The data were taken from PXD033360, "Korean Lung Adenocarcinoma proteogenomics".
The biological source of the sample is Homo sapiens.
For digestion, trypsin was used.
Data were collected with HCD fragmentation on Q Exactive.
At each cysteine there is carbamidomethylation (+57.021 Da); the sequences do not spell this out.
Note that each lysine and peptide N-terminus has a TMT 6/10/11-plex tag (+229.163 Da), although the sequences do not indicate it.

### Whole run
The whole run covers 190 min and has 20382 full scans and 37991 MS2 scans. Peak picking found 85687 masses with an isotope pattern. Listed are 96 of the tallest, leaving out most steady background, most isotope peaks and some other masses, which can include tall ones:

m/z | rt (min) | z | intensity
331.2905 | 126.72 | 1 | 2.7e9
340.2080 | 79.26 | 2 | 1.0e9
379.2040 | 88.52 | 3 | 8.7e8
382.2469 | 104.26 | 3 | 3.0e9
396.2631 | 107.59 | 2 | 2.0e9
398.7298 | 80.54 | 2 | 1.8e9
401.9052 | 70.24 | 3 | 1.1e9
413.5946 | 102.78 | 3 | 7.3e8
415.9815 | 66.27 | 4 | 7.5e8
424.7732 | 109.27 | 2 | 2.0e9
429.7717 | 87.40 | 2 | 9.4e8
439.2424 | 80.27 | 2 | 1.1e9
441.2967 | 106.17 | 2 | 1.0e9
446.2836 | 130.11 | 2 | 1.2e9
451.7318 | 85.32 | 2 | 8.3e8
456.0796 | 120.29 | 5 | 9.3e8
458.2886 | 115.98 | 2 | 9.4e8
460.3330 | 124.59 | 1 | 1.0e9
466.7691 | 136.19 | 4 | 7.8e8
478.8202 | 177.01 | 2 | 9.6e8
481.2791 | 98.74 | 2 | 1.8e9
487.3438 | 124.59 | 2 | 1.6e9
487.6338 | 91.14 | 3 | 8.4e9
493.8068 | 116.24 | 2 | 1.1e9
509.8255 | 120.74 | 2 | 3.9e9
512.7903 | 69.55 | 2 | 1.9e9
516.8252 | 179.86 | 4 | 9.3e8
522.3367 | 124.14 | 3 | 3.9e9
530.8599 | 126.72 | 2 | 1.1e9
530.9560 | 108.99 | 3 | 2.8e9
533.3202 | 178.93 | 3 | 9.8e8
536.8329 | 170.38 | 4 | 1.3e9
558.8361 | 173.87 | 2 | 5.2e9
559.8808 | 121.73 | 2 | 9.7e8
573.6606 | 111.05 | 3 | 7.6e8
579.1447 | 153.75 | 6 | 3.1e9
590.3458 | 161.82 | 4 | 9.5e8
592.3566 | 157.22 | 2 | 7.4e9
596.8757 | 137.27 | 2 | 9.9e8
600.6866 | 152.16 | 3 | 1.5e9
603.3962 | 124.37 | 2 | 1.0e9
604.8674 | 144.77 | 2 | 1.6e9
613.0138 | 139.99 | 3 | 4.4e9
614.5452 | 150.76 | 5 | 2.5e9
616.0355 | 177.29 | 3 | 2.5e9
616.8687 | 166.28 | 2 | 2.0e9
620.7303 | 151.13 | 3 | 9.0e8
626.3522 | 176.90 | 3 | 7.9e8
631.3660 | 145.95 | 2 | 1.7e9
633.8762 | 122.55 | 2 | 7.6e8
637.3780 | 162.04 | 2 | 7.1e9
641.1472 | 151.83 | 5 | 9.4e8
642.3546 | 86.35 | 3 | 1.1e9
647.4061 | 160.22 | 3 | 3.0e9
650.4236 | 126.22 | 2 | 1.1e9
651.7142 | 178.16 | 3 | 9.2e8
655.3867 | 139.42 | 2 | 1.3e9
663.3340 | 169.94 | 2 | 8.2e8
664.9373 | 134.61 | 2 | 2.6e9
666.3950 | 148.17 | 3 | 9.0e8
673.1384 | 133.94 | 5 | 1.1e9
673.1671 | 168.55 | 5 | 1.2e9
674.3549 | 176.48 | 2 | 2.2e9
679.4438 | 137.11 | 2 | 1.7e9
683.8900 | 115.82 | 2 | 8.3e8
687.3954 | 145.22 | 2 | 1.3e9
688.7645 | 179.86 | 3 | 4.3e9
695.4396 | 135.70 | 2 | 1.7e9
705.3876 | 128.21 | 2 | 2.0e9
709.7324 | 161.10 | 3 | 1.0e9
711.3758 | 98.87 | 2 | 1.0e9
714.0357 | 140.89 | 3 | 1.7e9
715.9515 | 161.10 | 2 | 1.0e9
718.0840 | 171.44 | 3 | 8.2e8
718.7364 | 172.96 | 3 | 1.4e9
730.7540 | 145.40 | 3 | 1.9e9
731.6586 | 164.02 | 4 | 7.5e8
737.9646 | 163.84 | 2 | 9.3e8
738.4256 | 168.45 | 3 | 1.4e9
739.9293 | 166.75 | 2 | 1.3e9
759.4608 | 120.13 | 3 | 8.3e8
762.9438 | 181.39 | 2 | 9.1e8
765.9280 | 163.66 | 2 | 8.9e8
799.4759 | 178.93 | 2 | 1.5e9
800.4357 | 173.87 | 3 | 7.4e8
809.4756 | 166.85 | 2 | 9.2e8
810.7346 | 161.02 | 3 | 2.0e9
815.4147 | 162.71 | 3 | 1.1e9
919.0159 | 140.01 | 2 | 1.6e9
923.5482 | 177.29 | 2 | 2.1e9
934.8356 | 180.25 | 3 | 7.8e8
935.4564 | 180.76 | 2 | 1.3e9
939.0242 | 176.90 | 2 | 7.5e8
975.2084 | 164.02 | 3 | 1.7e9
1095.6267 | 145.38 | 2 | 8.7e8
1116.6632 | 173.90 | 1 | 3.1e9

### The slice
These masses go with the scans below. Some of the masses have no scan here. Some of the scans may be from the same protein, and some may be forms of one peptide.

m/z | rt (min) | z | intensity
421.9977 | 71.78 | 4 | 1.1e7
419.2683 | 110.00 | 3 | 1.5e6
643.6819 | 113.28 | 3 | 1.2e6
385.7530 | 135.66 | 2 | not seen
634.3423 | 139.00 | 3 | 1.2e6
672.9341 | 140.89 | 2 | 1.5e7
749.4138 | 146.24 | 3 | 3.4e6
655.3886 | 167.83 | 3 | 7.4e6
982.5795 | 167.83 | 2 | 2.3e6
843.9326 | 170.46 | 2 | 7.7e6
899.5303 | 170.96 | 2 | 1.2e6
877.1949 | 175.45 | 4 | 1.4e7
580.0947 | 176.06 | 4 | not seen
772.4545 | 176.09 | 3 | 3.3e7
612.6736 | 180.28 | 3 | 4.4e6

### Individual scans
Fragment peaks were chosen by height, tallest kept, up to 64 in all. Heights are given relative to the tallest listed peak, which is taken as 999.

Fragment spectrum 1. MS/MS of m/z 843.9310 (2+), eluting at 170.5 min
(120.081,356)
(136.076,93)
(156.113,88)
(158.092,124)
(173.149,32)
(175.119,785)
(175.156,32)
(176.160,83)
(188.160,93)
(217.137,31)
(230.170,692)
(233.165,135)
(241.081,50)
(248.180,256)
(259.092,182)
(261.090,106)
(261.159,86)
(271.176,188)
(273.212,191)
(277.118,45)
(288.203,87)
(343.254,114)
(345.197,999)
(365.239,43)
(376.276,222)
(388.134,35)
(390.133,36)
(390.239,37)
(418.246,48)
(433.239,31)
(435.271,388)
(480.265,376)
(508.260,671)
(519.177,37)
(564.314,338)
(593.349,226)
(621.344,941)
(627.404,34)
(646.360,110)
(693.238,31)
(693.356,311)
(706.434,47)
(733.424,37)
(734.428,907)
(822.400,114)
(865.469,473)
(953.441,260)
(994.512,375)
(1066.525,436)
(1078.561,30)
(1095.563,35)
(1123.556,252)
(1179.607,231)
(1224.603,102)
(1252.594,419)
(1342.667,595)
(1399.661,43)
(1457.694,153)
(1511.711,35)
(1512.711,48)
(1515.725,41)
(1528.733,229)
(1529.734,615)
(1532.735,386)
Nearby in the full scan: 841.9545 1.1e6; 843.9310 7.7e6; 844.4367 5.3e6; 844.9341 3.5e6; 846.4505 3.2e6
Peaks accounted for: 345.197 = b1, 621.344 = b3, 734.428 = b4, 175.119 = y1, 230.170 = cleaved tag, 508.260 = b2, 1342.667 = y10, 865.469 = b5, 1066.525 = y8, 1252.594 = b8, 435.271 = y3, 480.265 = a2, 994.512 = b6, 120.081 = imm F, 564.314 = y4, 693.356 = y5, 953.441 = y7, 1123.556 = b7, 1179.607 = y9, 593.349 = a3, 271.176 = y2-NH3, 259.092 = int. EE, 233.165 = int. FI-CO, 158.092 = y1-NH3, 822.400 = y6, 261.090 = int. ME, 1224.603 = a8, 136.076 = imm Y, 288.203 = y2, 261.159 = int. FI, 241.081 = int. EE-H2O, 418.246 = y3-NH3, 706.434 = a4, 277.118 = int. EF, 1399.661 = b9, 390.239 = int. YLL, 519.177 = int. MEEE, 390.133 = int. MEE, 388.134 = int. EEE, 1095.563 = a7
Candidate: DYLLMEEEFIR, probability 99%
Source protein: 26S proteasome regulatory subunit 4 (PSMC1, P62191)

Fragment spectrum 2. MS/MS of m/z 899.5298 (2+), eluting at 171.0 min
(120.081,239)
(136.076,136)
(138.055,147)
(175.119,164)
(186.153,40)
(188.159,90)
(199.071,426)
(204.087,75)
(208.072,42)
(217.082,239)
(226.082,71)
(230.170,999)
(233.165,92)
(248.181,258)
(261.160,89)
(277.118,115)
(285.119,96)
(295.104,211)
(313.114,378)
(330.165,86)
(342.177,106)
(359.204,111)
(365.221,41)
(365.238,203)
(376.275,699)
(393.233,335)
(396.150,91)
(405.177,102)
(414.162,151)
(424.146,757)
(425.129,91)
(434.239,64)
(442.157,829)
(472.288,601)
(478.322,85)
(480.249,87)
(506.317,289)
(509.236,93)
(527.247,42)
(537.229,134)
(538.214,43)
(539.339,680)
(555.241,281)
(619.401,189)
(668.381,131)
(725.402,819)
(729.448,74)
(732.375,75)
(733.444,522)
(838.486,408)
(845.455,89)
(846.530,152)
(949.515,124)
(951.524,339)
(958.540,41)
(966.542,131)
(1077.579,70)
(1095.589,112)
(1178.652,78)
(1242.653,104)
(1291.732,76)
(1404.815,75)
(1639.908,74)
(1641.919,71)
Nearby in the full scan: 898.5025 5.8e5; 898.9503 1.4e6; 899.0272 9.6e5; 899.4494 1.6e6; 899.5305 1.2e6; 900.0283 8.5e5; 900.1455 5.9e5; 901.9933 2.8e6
Peaks accounted for: 230.170 = cleaved tag, 472.288 = y4, 733.444 = b4, 951.524 = y9, 393.233 = b1, 506.317 = b2, 365.238 = a1, 619.401 = b3, 175.119 = y1, 846.530 = b5, 136.076 = imm Y, 359.204 = y3, 342.177 = y3-NH3, 480.249 = int. PGPID, 478.322 = a2, 1178.652 = y11, 1291.732 = y12, 1404.815 = y13, 365.221 = int. IPGP
Candidate: YLLNIPGPIDIPSR with an M+1 precursor, probability 99%
Source protein: Zinc finger C3H1 domain-containing protein (ZFC3H1, O60293)

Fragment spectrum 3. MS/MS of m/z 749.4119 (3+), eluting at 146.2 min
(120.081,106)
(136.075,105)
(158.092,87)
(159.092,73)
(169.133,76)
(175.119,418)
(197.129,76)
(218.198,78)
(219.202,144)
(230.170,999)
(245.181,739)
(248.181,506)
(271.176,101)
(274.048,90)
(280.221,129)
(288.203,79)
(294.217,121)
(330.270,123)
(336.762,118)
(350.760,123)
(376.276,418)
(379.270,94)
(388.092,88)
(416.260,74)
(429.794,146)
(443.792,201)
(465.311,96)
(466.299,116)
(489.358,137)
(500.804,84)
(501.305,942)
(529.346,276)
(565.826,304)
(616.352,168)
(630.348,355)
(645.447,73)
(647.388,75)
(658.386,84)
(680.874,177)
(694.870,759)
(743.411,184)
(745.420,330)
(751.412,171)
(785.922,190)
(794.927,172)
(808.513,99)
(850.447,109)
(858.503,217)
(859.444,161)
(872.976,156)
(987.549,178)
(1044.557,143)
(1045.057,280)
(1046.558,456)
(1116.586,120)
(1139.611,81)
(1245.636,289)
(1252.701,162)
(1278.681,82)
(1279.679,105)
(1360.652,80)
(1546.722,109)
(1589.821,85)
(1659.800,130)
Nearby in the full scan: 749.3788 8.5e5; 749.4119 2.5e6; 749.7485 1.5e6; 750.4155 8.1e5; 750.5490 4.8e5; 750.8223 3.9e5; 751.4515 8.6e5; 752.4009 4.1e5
Peaks accounted for: 230.170 = cleaved tag, 501.305 = b5++, 694.870 = b8++, 175.119 = y1, 630.348 = b7++, 745.420 = y6, 565.826 = b6++, 1245.636 = y10, 529.346 = y4, 858.503 = y7, 443.792 = b4++, 785.922 = b10-H2O++, 743.411 = prec-H2O+++, 987.549 = y8, 794.927 = b10++, 751.412 = b9++, 859.444 = b11++, 1659.800 = y14, 350.760 = b2++, 294.217 = b1++, 1116.586 = y9, 850.447 = b11-H2O++, 1546.722 = y13, 271.176 = y2-NH3, 379.270 = b3++, 158.092 = y1-NH3, 658.386 = y5, 1360.652 = y11, 288.203 = y2, 416.260 = y3
Candidate: KLGEDEEELSELQLR, probability 99%
Source protein: Zinc finger C3H1 domain-containing protein (ZFC3H1, O60293)

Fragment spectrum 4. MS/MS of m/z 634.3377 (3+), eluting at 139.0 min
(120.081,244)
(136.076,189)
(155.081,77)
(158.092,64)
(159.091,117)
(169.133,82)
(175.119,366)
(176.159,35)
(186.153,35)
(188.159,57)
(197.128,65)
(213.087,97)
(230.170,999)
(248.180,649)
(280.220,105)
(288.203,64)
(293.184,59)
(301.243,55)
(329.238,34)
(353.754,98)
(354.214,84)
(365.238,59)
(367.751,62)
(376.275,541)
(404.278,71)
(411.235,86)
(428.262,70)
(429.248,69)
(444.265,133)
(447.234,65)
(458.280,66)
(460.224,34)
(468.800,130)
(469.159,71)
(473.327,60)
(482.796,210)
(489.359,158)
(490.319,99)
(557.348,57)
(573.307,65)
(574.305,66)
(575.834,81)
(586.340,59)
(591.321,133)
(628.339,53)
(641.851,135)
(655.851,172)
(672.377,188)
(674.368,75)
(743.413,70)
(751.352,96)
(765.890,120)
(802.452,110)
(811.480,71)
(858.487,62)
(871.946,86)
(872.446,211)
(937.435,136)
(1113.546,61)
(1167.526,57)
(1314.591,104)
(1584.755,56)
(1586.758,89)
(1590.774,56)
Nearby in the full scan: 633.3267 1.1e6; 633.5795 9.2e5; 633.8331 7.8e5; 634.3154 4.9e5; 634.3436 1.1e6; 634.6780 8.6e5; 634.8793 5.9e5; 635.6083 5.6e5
Peaks accounted for: 230.170 = cleaved tag, 175.119 = y1, 120.081 = imm F, 482.796 = b4++, 136.076 = imm Y, 655.851 = b6++, 937.435 = y7, 591.321 = y5, 765.890 = b8++, 159.091 = imm W, 1314.591 = y10, 751.352 = y6, 411.235 = y4-NH3, 354.214 = y3-NH3, 575.834 = b5++, 428.262 = y4, 574.305 = y5-NH3, 158.092 = y1-NH3, 367.751 = b2++, 1167.526 = y9, 628.339 = prec-H2O+++
Candidate: KFTEWCYGPVR, probability 90%
Source protein: Transient receptor potential cation channel subfamily V member 2 (TRPV2, Q9Y5S1)

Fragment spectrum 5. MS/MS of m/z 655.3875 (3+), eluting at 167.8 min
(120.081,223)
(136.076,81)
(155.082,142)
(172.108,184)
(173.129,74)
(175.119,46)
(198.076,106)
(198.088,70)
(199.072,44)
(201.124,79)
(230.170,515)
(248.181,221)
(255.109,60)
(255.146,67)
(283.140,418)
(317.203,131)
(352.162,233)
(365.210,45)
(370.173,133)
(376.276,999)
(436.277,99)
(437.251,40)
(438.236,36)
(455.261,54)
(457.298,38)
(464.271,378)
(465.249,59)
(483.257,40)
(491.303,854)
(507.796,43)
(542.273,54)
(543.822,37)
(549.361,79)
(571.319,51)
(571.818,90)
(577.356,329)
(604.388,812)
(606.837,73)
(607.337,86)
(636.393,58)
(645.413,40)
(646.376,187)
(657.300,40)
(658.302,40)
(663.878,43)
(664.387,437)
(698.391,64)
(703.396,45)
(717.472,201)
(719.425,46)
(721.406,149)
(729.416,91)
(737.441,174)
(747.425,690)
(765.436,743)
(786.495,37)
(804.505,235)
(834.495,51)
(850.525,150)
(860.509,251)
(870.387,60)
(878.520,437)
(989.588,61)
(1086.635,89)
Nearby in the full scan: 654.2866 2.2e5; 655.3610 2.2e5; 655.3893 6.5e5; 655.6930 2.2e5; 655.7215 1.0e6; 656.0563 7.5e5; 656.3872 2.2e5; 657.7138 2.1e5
Peaks accounted for: 376.276 = y1, 491.303 = y2, 604.388 = y3, 765.436 = b5, 747.425 = b5-H2O, 230.170 = cleaved tag, 664.387 = b4, 878.520 = b6, 283.140 = int. PGQ, 464.271 = b2, 577.356 = b3, 860.509 = b6-H2O, 804.505 = y5, 120.081 = imm F, 717.472 = y4, 646.376 = b4-H2O, 737.441 = a5, 850.525 = a6, 155.082 = int. PG, 370.173 = int. PGQS, 317.203 = b1, 436.277 = a2, 1086.635 = y8, 549.361 = a3, 201.124 = int. LS, 173.129 = int. LS-CO, 989.588 = y7, 636.393 = a4, 483.257 = int. PGQSL, 543.822 = y8++, 786.495 = y5-H2O
Candidate: SFLSTLPGQSLIDK, probability 99%
Source protein: DNA-directed RNA polymerase I subunit RPA1 (POLR1A, O95602)

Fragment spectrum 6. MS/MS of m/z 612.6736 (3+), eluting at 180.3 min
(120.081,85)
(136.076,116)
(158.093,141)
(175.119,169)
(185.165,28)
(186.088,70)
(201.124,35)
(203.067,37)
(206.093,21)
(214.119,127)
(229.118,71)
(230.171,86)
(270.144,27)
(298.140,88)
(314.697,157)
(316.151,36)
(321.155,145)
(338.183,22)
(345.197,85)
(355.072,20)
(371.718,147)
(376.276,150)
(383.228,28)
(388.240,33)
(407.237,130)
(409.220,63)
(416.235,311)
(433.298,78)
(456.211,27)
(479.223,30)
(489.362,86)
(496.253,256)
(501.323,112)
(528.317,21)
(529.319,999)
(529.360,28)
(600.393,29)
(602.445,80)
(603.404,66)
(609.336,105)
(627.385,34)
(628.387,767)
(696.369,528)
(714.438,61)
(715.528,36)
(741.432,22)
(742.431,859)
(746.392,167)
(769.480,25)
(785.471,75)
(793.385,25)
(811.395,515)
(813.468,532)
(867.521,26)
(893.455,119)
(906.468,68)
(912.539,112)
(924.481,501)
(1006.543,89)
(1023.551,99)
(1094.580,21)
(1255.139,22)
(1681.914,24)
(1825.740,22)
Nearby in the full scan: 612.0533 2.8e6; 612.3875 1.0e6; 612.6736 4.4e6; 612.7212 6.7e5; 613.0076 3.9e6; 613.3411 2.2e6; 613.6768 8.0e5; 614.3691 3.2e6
Peaks accounted for: 529.319 = b3, 742.431 = b5, 628.387 = b4, 813.468 = b6, 696.369 = y6, 811.395 = y7, 924.481 = y8, 416.235 = b2, 496.253 = y4, 175.119 = y1, 321.155 = y2-NH3, 158.093 = y1-NH3, 214.119 = int. VN, 136.076 = imm Y, 501.323 = a3, 912.539 = b7, 609.336 = y5, 1023.551 = y9, 298.140 = int. IDS-H2O, 230.171 = cleaved tag, 345.197 = b1, 785.471 = a6, 229.118 = int. ID, 186.088 = int. NA, 906.468 = y8-H2O, 409.220 = y3, 714.438 = a5, 203.067 = int. DS, 316.151 = int. IDS, 201.124 = int. SL, 388.240 = a2, 479.223 = y4-NH3, 600.393 = a4, 793.385 = y7-H2O, 338.183 = y2, 1094.580 = y10
Candidate: DALVNAVIDSLSAYR, probability 99%
Source protein: Protein transport protein Sec24A (SEC24A, O95486)

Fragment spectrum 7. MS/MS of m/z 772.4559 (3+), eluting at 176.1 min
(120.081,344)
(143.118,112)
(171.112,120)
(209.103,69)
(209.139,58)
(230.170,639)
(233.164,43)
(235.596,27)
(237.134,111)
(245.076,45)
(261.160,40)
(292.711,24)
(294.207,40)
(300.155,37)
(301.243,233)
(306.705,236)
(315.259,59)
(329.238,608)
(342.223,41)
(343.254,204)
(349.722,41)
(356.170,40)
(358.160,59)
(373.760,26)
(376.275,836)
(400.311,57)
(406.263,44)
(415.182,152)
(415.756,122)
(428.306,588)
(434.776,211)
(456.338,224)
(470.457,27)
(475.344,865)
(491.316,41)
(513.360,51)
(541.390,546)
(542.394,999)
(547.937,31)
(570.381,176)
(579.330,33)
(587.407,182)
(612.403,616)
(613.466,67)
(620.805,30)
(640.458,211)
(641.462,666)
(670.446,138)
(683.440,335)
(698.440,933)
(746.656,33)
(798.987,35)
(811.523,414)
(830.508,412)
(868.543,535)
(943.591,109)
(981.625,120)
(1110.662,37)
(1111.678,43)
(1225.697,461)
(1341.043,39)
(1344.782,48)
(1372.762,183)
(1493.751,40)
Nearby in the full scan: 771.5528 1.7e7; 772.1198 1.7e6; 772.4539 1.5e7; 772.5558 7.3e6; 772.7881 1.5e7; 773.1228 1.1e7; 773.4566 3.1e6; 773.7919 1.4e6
Peaks accounted for: 698.440 = b5, 475.344 = y2, 376.275 = y1, 230.170 = cleaved tag, 612.403 = y3, 868.543 = b7, 1225.697 = b10, 811.523 = b6, 830.508 = y5, 120.081 = imm F, 683.440 = y4, 306.705 = y3++, 456.338 = b2, 343.254 = b1, 1372.762 = b11, 570.381 = b4, 415.182 = int. GLED, 670.446 = a5, 415.756 = y5++, 981.625 = b8, 171.112 = int. LG, 143.118 = int. LG-CO, 237.134 = int. HV, 943.591 = y6, 209.103 = int. AH, 315.259 = a1, 358.160 = int. LED, 209.139 = int. HV-CO, 513.360 = b3, 245.076 = int. ED, 233.164 = int. FI-CO, 342.223 = y4++, 356.170 = int. FAH, 261.160 = int. FI, 300.155 = int. GLE, 1110.662 = b9
Candidate: LLGGQIGLEDFIFAHVK, probability 80%; else LLGGQLGLEDFIFAHVK, probability 15%
Source protein: PDZ domain-containing protein GIPC1 (GIPC1, O14908) (or a close relative)

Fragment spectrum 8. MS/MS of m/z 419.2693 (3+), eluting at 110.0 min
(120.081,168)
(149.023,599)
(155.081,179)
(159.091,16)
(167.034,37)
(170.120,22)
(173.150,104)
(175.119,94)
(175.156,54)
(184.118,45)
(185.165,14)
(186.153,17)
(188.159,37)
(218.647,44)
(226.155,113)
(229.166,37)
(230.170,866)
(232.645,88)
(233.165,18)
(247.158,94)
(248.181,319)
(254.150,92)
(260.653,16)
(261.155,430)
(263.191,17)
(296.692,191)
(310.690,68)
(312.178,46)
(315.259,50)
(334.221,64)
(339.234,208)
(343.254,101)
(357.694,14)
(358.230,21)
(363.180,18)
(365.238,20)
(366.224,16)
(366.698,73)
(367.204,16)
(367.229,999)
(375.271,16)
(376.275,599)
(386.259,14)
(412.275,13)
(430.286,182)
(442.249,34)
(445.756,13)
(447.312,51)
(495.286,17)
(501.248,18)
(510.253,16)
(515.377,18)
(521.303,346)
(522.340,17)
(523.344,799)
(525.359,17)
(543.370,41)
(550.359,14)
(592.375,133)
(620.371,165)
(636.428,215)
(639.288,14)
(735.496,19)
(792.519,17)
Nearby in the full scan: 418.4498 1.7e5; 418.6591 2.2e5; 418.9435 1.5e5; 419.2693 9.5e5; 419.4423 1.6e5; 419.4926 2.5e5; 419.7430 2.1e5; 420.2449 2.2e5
Peaks accounted for: 367.229 = b1, 230.170 = cleaved tag, 523.344 = y2, 376.275 = y1, 261.155 = b3++, 521.303 = b3, 636.428 = y3, 339.234 = a1, 155.081 = int. PG, 120.081 = imm F, 620.371 = b4, 592.375 = a4, 254.150 = int. PGV, 232.645 = b2++, 310.690 = b4++, 184.118 = b1++, 358.230 = b5-H2O++, 735.496 = y4, 792.519 = y5
Candidate: HPGVIFK, probability 99%
Source protein: Zinc finger FYVE domain-containing protein 1 (ZFYVE1, Q9HBF4)

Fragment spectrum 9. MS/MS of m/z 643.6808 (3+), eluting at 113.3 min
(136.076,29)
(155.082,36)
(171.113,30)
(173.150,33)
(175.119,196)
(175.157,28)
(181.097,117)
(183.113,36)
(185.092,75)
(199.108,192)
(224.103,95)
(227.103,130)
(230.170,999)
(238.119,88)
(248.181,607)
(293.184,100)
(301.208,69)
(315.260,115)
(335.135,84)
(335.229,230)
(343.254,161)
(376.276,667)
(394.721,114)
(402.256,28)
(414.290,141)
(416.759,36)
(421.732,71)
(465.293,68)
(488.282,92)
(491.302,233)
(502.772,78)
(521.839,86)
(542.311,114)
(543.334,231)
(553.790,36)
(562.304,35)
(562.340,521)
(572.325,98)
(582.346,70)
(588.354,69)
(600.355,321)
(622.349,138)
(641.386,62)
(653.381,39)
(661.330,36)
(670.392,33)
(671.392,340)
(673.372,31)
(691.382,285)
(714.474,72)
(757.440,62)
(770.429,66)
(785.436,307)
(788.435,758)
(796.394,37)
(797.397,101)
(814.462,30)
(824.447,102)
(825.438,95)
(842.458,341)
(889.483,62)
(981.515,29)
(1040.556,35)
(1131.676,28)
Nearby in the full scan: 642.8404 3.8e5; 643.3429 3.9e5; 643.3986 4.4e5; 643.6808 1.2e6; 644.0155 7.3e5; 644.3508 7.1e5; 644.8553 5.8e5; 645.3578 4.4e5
Peaks accounted for: 230.170 = cleaved tag, 788.435 = y5, 376.276 = y1, 562.340 = y3, 842.458 = b7, 671.392 = b5, 600.355 = b4, 785.436 = b6, 691.382 = y4, 491.302 = y2, 543.334 = b3, 199.108 = int. PT, 343.254 = b1, 414.290 = b2, 227.103 = int. PE, 181.097 = int. PT-H2O, 315.260 = a1, 394.721 = y5++, 824.447 = b7-H2O, 825.438 = b7-NH3, 582.346 = b4-H2O, 770.429 = y5-H2O, 889.483 = y6, 757.440 = a6, 653.381 = b5-H2O, 155.082 = int. GP, 1040.556 = b9, 673.372 = y4-H2O, 814.462 = a7, 171.113 = int. PT-CO
Candidate: IAEGANGPTTPEADK, probability 99%
Source protein: Glutamate dehydrogenase 1, mitochondrial (GLUD1, P00367) (or a close relative)

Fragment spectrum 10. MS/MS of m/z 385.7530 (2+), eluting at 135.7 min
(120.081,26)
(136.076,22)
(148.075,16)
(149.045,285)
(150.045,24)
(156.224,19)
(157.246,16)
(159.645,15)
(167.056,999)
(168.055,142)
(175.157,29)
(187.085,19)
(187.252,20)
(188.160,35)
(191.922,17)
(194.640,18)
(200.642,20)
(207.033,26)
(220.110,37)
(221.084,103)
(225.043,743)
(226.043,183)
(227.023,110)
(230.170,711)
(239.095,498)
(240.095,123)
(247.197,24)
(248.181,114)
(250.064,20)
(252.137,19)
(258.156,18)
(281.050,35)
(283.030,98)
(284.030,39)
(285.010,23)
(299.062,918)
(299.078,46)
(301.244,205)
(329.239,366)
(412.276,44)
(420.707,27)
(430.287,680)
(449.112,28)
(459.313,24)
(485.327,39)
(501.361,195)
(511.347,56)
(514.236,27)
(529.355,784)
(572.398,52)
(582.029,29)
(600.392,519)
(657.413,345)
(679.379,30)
Peaks accounted for: -
Candidate: no confident match

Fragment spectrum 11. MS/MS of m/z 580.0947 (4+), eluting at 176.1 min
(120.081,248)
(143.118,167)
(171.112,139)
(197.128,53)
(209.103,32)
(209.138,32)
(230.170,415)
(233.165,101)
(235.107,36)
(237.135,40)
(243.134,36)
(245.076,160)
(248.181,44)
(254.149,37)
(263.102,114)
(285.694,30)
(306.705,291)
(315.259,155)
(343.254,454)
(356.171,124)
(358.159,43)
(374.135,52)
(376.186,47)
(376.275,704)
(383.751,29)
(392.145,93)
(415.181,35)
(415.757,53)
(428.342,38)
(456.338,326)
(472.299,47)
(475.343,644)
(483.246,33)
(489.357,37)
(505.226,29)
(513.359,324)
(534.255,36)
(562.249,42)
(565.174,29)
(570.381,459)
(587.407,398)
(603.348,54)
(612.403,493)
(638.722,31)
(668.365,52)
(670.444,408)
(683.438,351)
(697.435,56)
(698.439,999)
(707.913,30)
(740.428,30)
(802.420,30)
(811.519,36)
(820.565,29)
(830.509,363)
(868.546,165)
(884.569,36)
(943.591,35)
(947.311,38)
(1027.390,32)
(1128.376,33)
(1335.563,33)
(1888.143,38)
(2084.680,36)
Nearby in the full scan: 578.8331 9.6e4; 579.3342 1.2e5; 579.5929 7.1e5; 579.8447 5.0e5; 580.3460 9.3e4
Peaks accounted for: 698.439 = b5, 376.275 = y1, 475.343 = y2, 612.403 = y3, 570.381 = b4, 343.254 = b1, 230.170 = cleaved tag, 670.444 = a5, 830.509 = y5, 683.438 = y4, 456.338 = b2, 513.359 = b3, 306.705 = y3++, 120.081 = imm F, 143.118 = int. LG-CO, 868.546 = b7, 245.076 = int. ED, 315.259 = a1, 171.112 = int. LG, 356.171 = int. FAH, 263.102 = int. DF, 392.145 = int. EDF, 603.348 = y8++, 415.757 = y5++, 374.135 = int. EDF-H2O, 376.186 = int. DFI, 472.299 = y6++, 358.159 = int. LED, 237.135 = int. HV, 428.342 = a2, 811.519 = b6, 243.134 = int. LE, 235.107 = int. DF-CO, 943.591 = y6, 415.181 = int. GLED, 209.103 = int. AH, 209.138 = int. HV-CO, 505.226 = int. LEDF
Candidate: LLGGQIGLEDFIFAHVK with an M+2 precursor, probability 50%; else LLGGQLGLEDFIFAHVK with an M+2 precursor, probability 50%
Source protein: PDZ domain-containing protein GIPC1 (GIPC1, O14908) (or a close relative)

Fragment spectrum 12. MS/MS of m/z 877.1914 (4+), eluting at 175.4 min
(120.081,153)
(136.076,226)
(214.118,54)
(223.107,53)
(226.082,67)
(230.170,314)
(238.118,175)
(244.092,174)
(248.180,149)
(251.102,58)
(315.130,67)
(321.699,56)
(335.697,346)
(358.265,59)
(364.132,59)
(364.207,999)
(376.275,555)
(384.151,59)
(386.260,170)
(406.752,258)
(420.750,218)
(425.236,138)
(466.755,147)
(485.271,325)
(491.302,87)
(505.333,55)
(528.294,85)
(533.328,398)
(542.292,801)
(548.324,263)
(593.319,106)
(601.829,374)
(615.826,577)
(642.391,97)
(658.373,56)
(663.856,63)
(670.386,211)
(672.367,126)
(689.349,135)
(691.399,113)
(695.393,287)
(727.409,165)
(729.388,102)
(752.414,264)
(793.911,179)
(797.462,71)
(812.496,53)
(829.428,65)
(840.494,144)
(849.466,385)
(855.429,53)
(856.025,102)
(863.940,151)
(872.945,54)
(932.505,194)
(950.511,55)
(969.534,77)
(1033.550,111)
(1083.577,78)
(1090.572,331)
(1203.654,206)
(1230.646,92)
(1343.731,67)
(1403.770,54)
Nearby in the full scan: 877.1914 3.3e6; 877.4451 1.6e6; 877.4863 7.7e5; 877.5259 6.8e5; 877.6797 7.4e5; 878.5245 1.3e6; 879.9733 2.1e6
Peaks accounted for: 364.207 = b5++, 542.292 = b8++, 615.826 = b9++, 376.275 = y1, 533.328 = b3, 849.466 = y6, 335.697 = b4++, 1090.572 = y9-CH4SO, 485.271 = b7++, 230.170 = cleaved tag, 695.393 = y4, 752.414 = y5, 548.324 = y3, 136.076 = imm Y, 420.750 = b6++, 670.386 = b4, 1203.654 = y10-CH4SO, 932.505 = y7-H2O, 793.911 = b12++, 244.092 = int. EN, 386.260 = b2, 727.409 = b5, 120.081 = imm F, 863.940 = b14-H2O++, 466.755 = y7-H2O++, 840.494 = b6, 425.236 = y6++, 672.367 = b10++, 1033.550 = y8-CH4SO, 729.388 = b11++, 642.391 = a4, 1230.646 = b9, 491.302 = y2, 1083.577 = b8, 969.534 = b7, 226.082 = int. EN-H2O, 315.130 = int. NEA, 1343.731 = b10, 829.428 = b13++, 663.856 = b10-NH3++, 358.265 = a2, 251.102 = int. SY, 950.511 = y7, 505.333 = a3, 1403.770 = y12-CH4SO, 872.945 = b14++, 223.107 = int. SY-CO, 812.496 = a6
Candidate: GVFHGIENFINEASYMSILGM(ox)TPGFGDK, probability 55%; else GVFHGIENFINEASYM(ox)SILGMTPGFGDK, probability 45%
Source protein: Glutamate dehydrogenase 1, mitochondrial (GLUD1, P00367)

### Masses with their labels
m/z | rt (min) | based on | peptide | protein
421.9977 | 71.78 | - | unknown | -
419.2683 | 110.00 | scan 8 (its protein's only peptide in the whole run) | HPGVIFK | ZFYVE1 (rests on one peptide)
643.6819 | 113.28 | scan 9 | IAEGANGPTTPEADK | GLUD1 (or a close relative)
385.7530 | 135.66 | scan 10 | unknown | -
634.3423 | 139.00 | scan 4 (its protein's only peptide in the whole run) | KFTEWCYGPVR | TRPV2 (rests on one peptide)
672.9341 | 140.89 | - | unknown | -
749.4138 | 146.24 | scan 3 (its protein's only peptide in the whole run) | KLGEDEEELSELQLR | ZFC3H1 (rests on one peptide)
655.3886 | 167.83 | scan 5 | SFLSTLPGQSLIDK | POLR1A
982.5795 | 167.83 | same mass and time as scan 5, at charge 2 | SFLSTLPGQSLIDK | POLR1A
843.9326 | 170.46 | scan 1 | DYLLMEEEFIR | PSMC1
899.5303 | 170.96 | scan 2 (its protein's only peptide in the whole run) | YLLNIPGPIDIPSR with an M+1 precursor | ZFC3H1 (rests on one peptide)
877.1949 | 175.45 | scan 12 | GVFHGIENFINEASYMSILGM(ox)TPGFGDK (site uncertain) | GLUD1
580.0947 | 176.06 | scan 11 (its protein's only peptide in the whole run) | LLGGQIGLEDFIFAHVK with an M+2 precursor (I or L uncertain) | GIPC1 (or a close relative) (rests on one peptide)
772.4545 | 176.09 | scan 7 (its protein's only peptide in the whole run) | LLGGQIGLEDFIFAHVK (I or L uncertain) | GIPC1 (or a close relative) (rests on one peptide)
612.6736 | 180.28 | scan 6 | DALVNAVIDSLSAYR | SEC24A

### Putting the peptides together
- Scans 2 and 3: 2 peptides of Zinc finger C3H1 domain-containing protein (ZFC3H1, O60293). These scans cover residues 361-375 and 1716-1729 of its 1989 residues.
- Scans 9 and 12: 2 peptides of Glutamate dehydrogenase 1, mitochondrial (GLUD1, P00367). These scans cover residues 275-302 and 401-415 of its 558 residues. 1 of the peptides could also come from a close relative.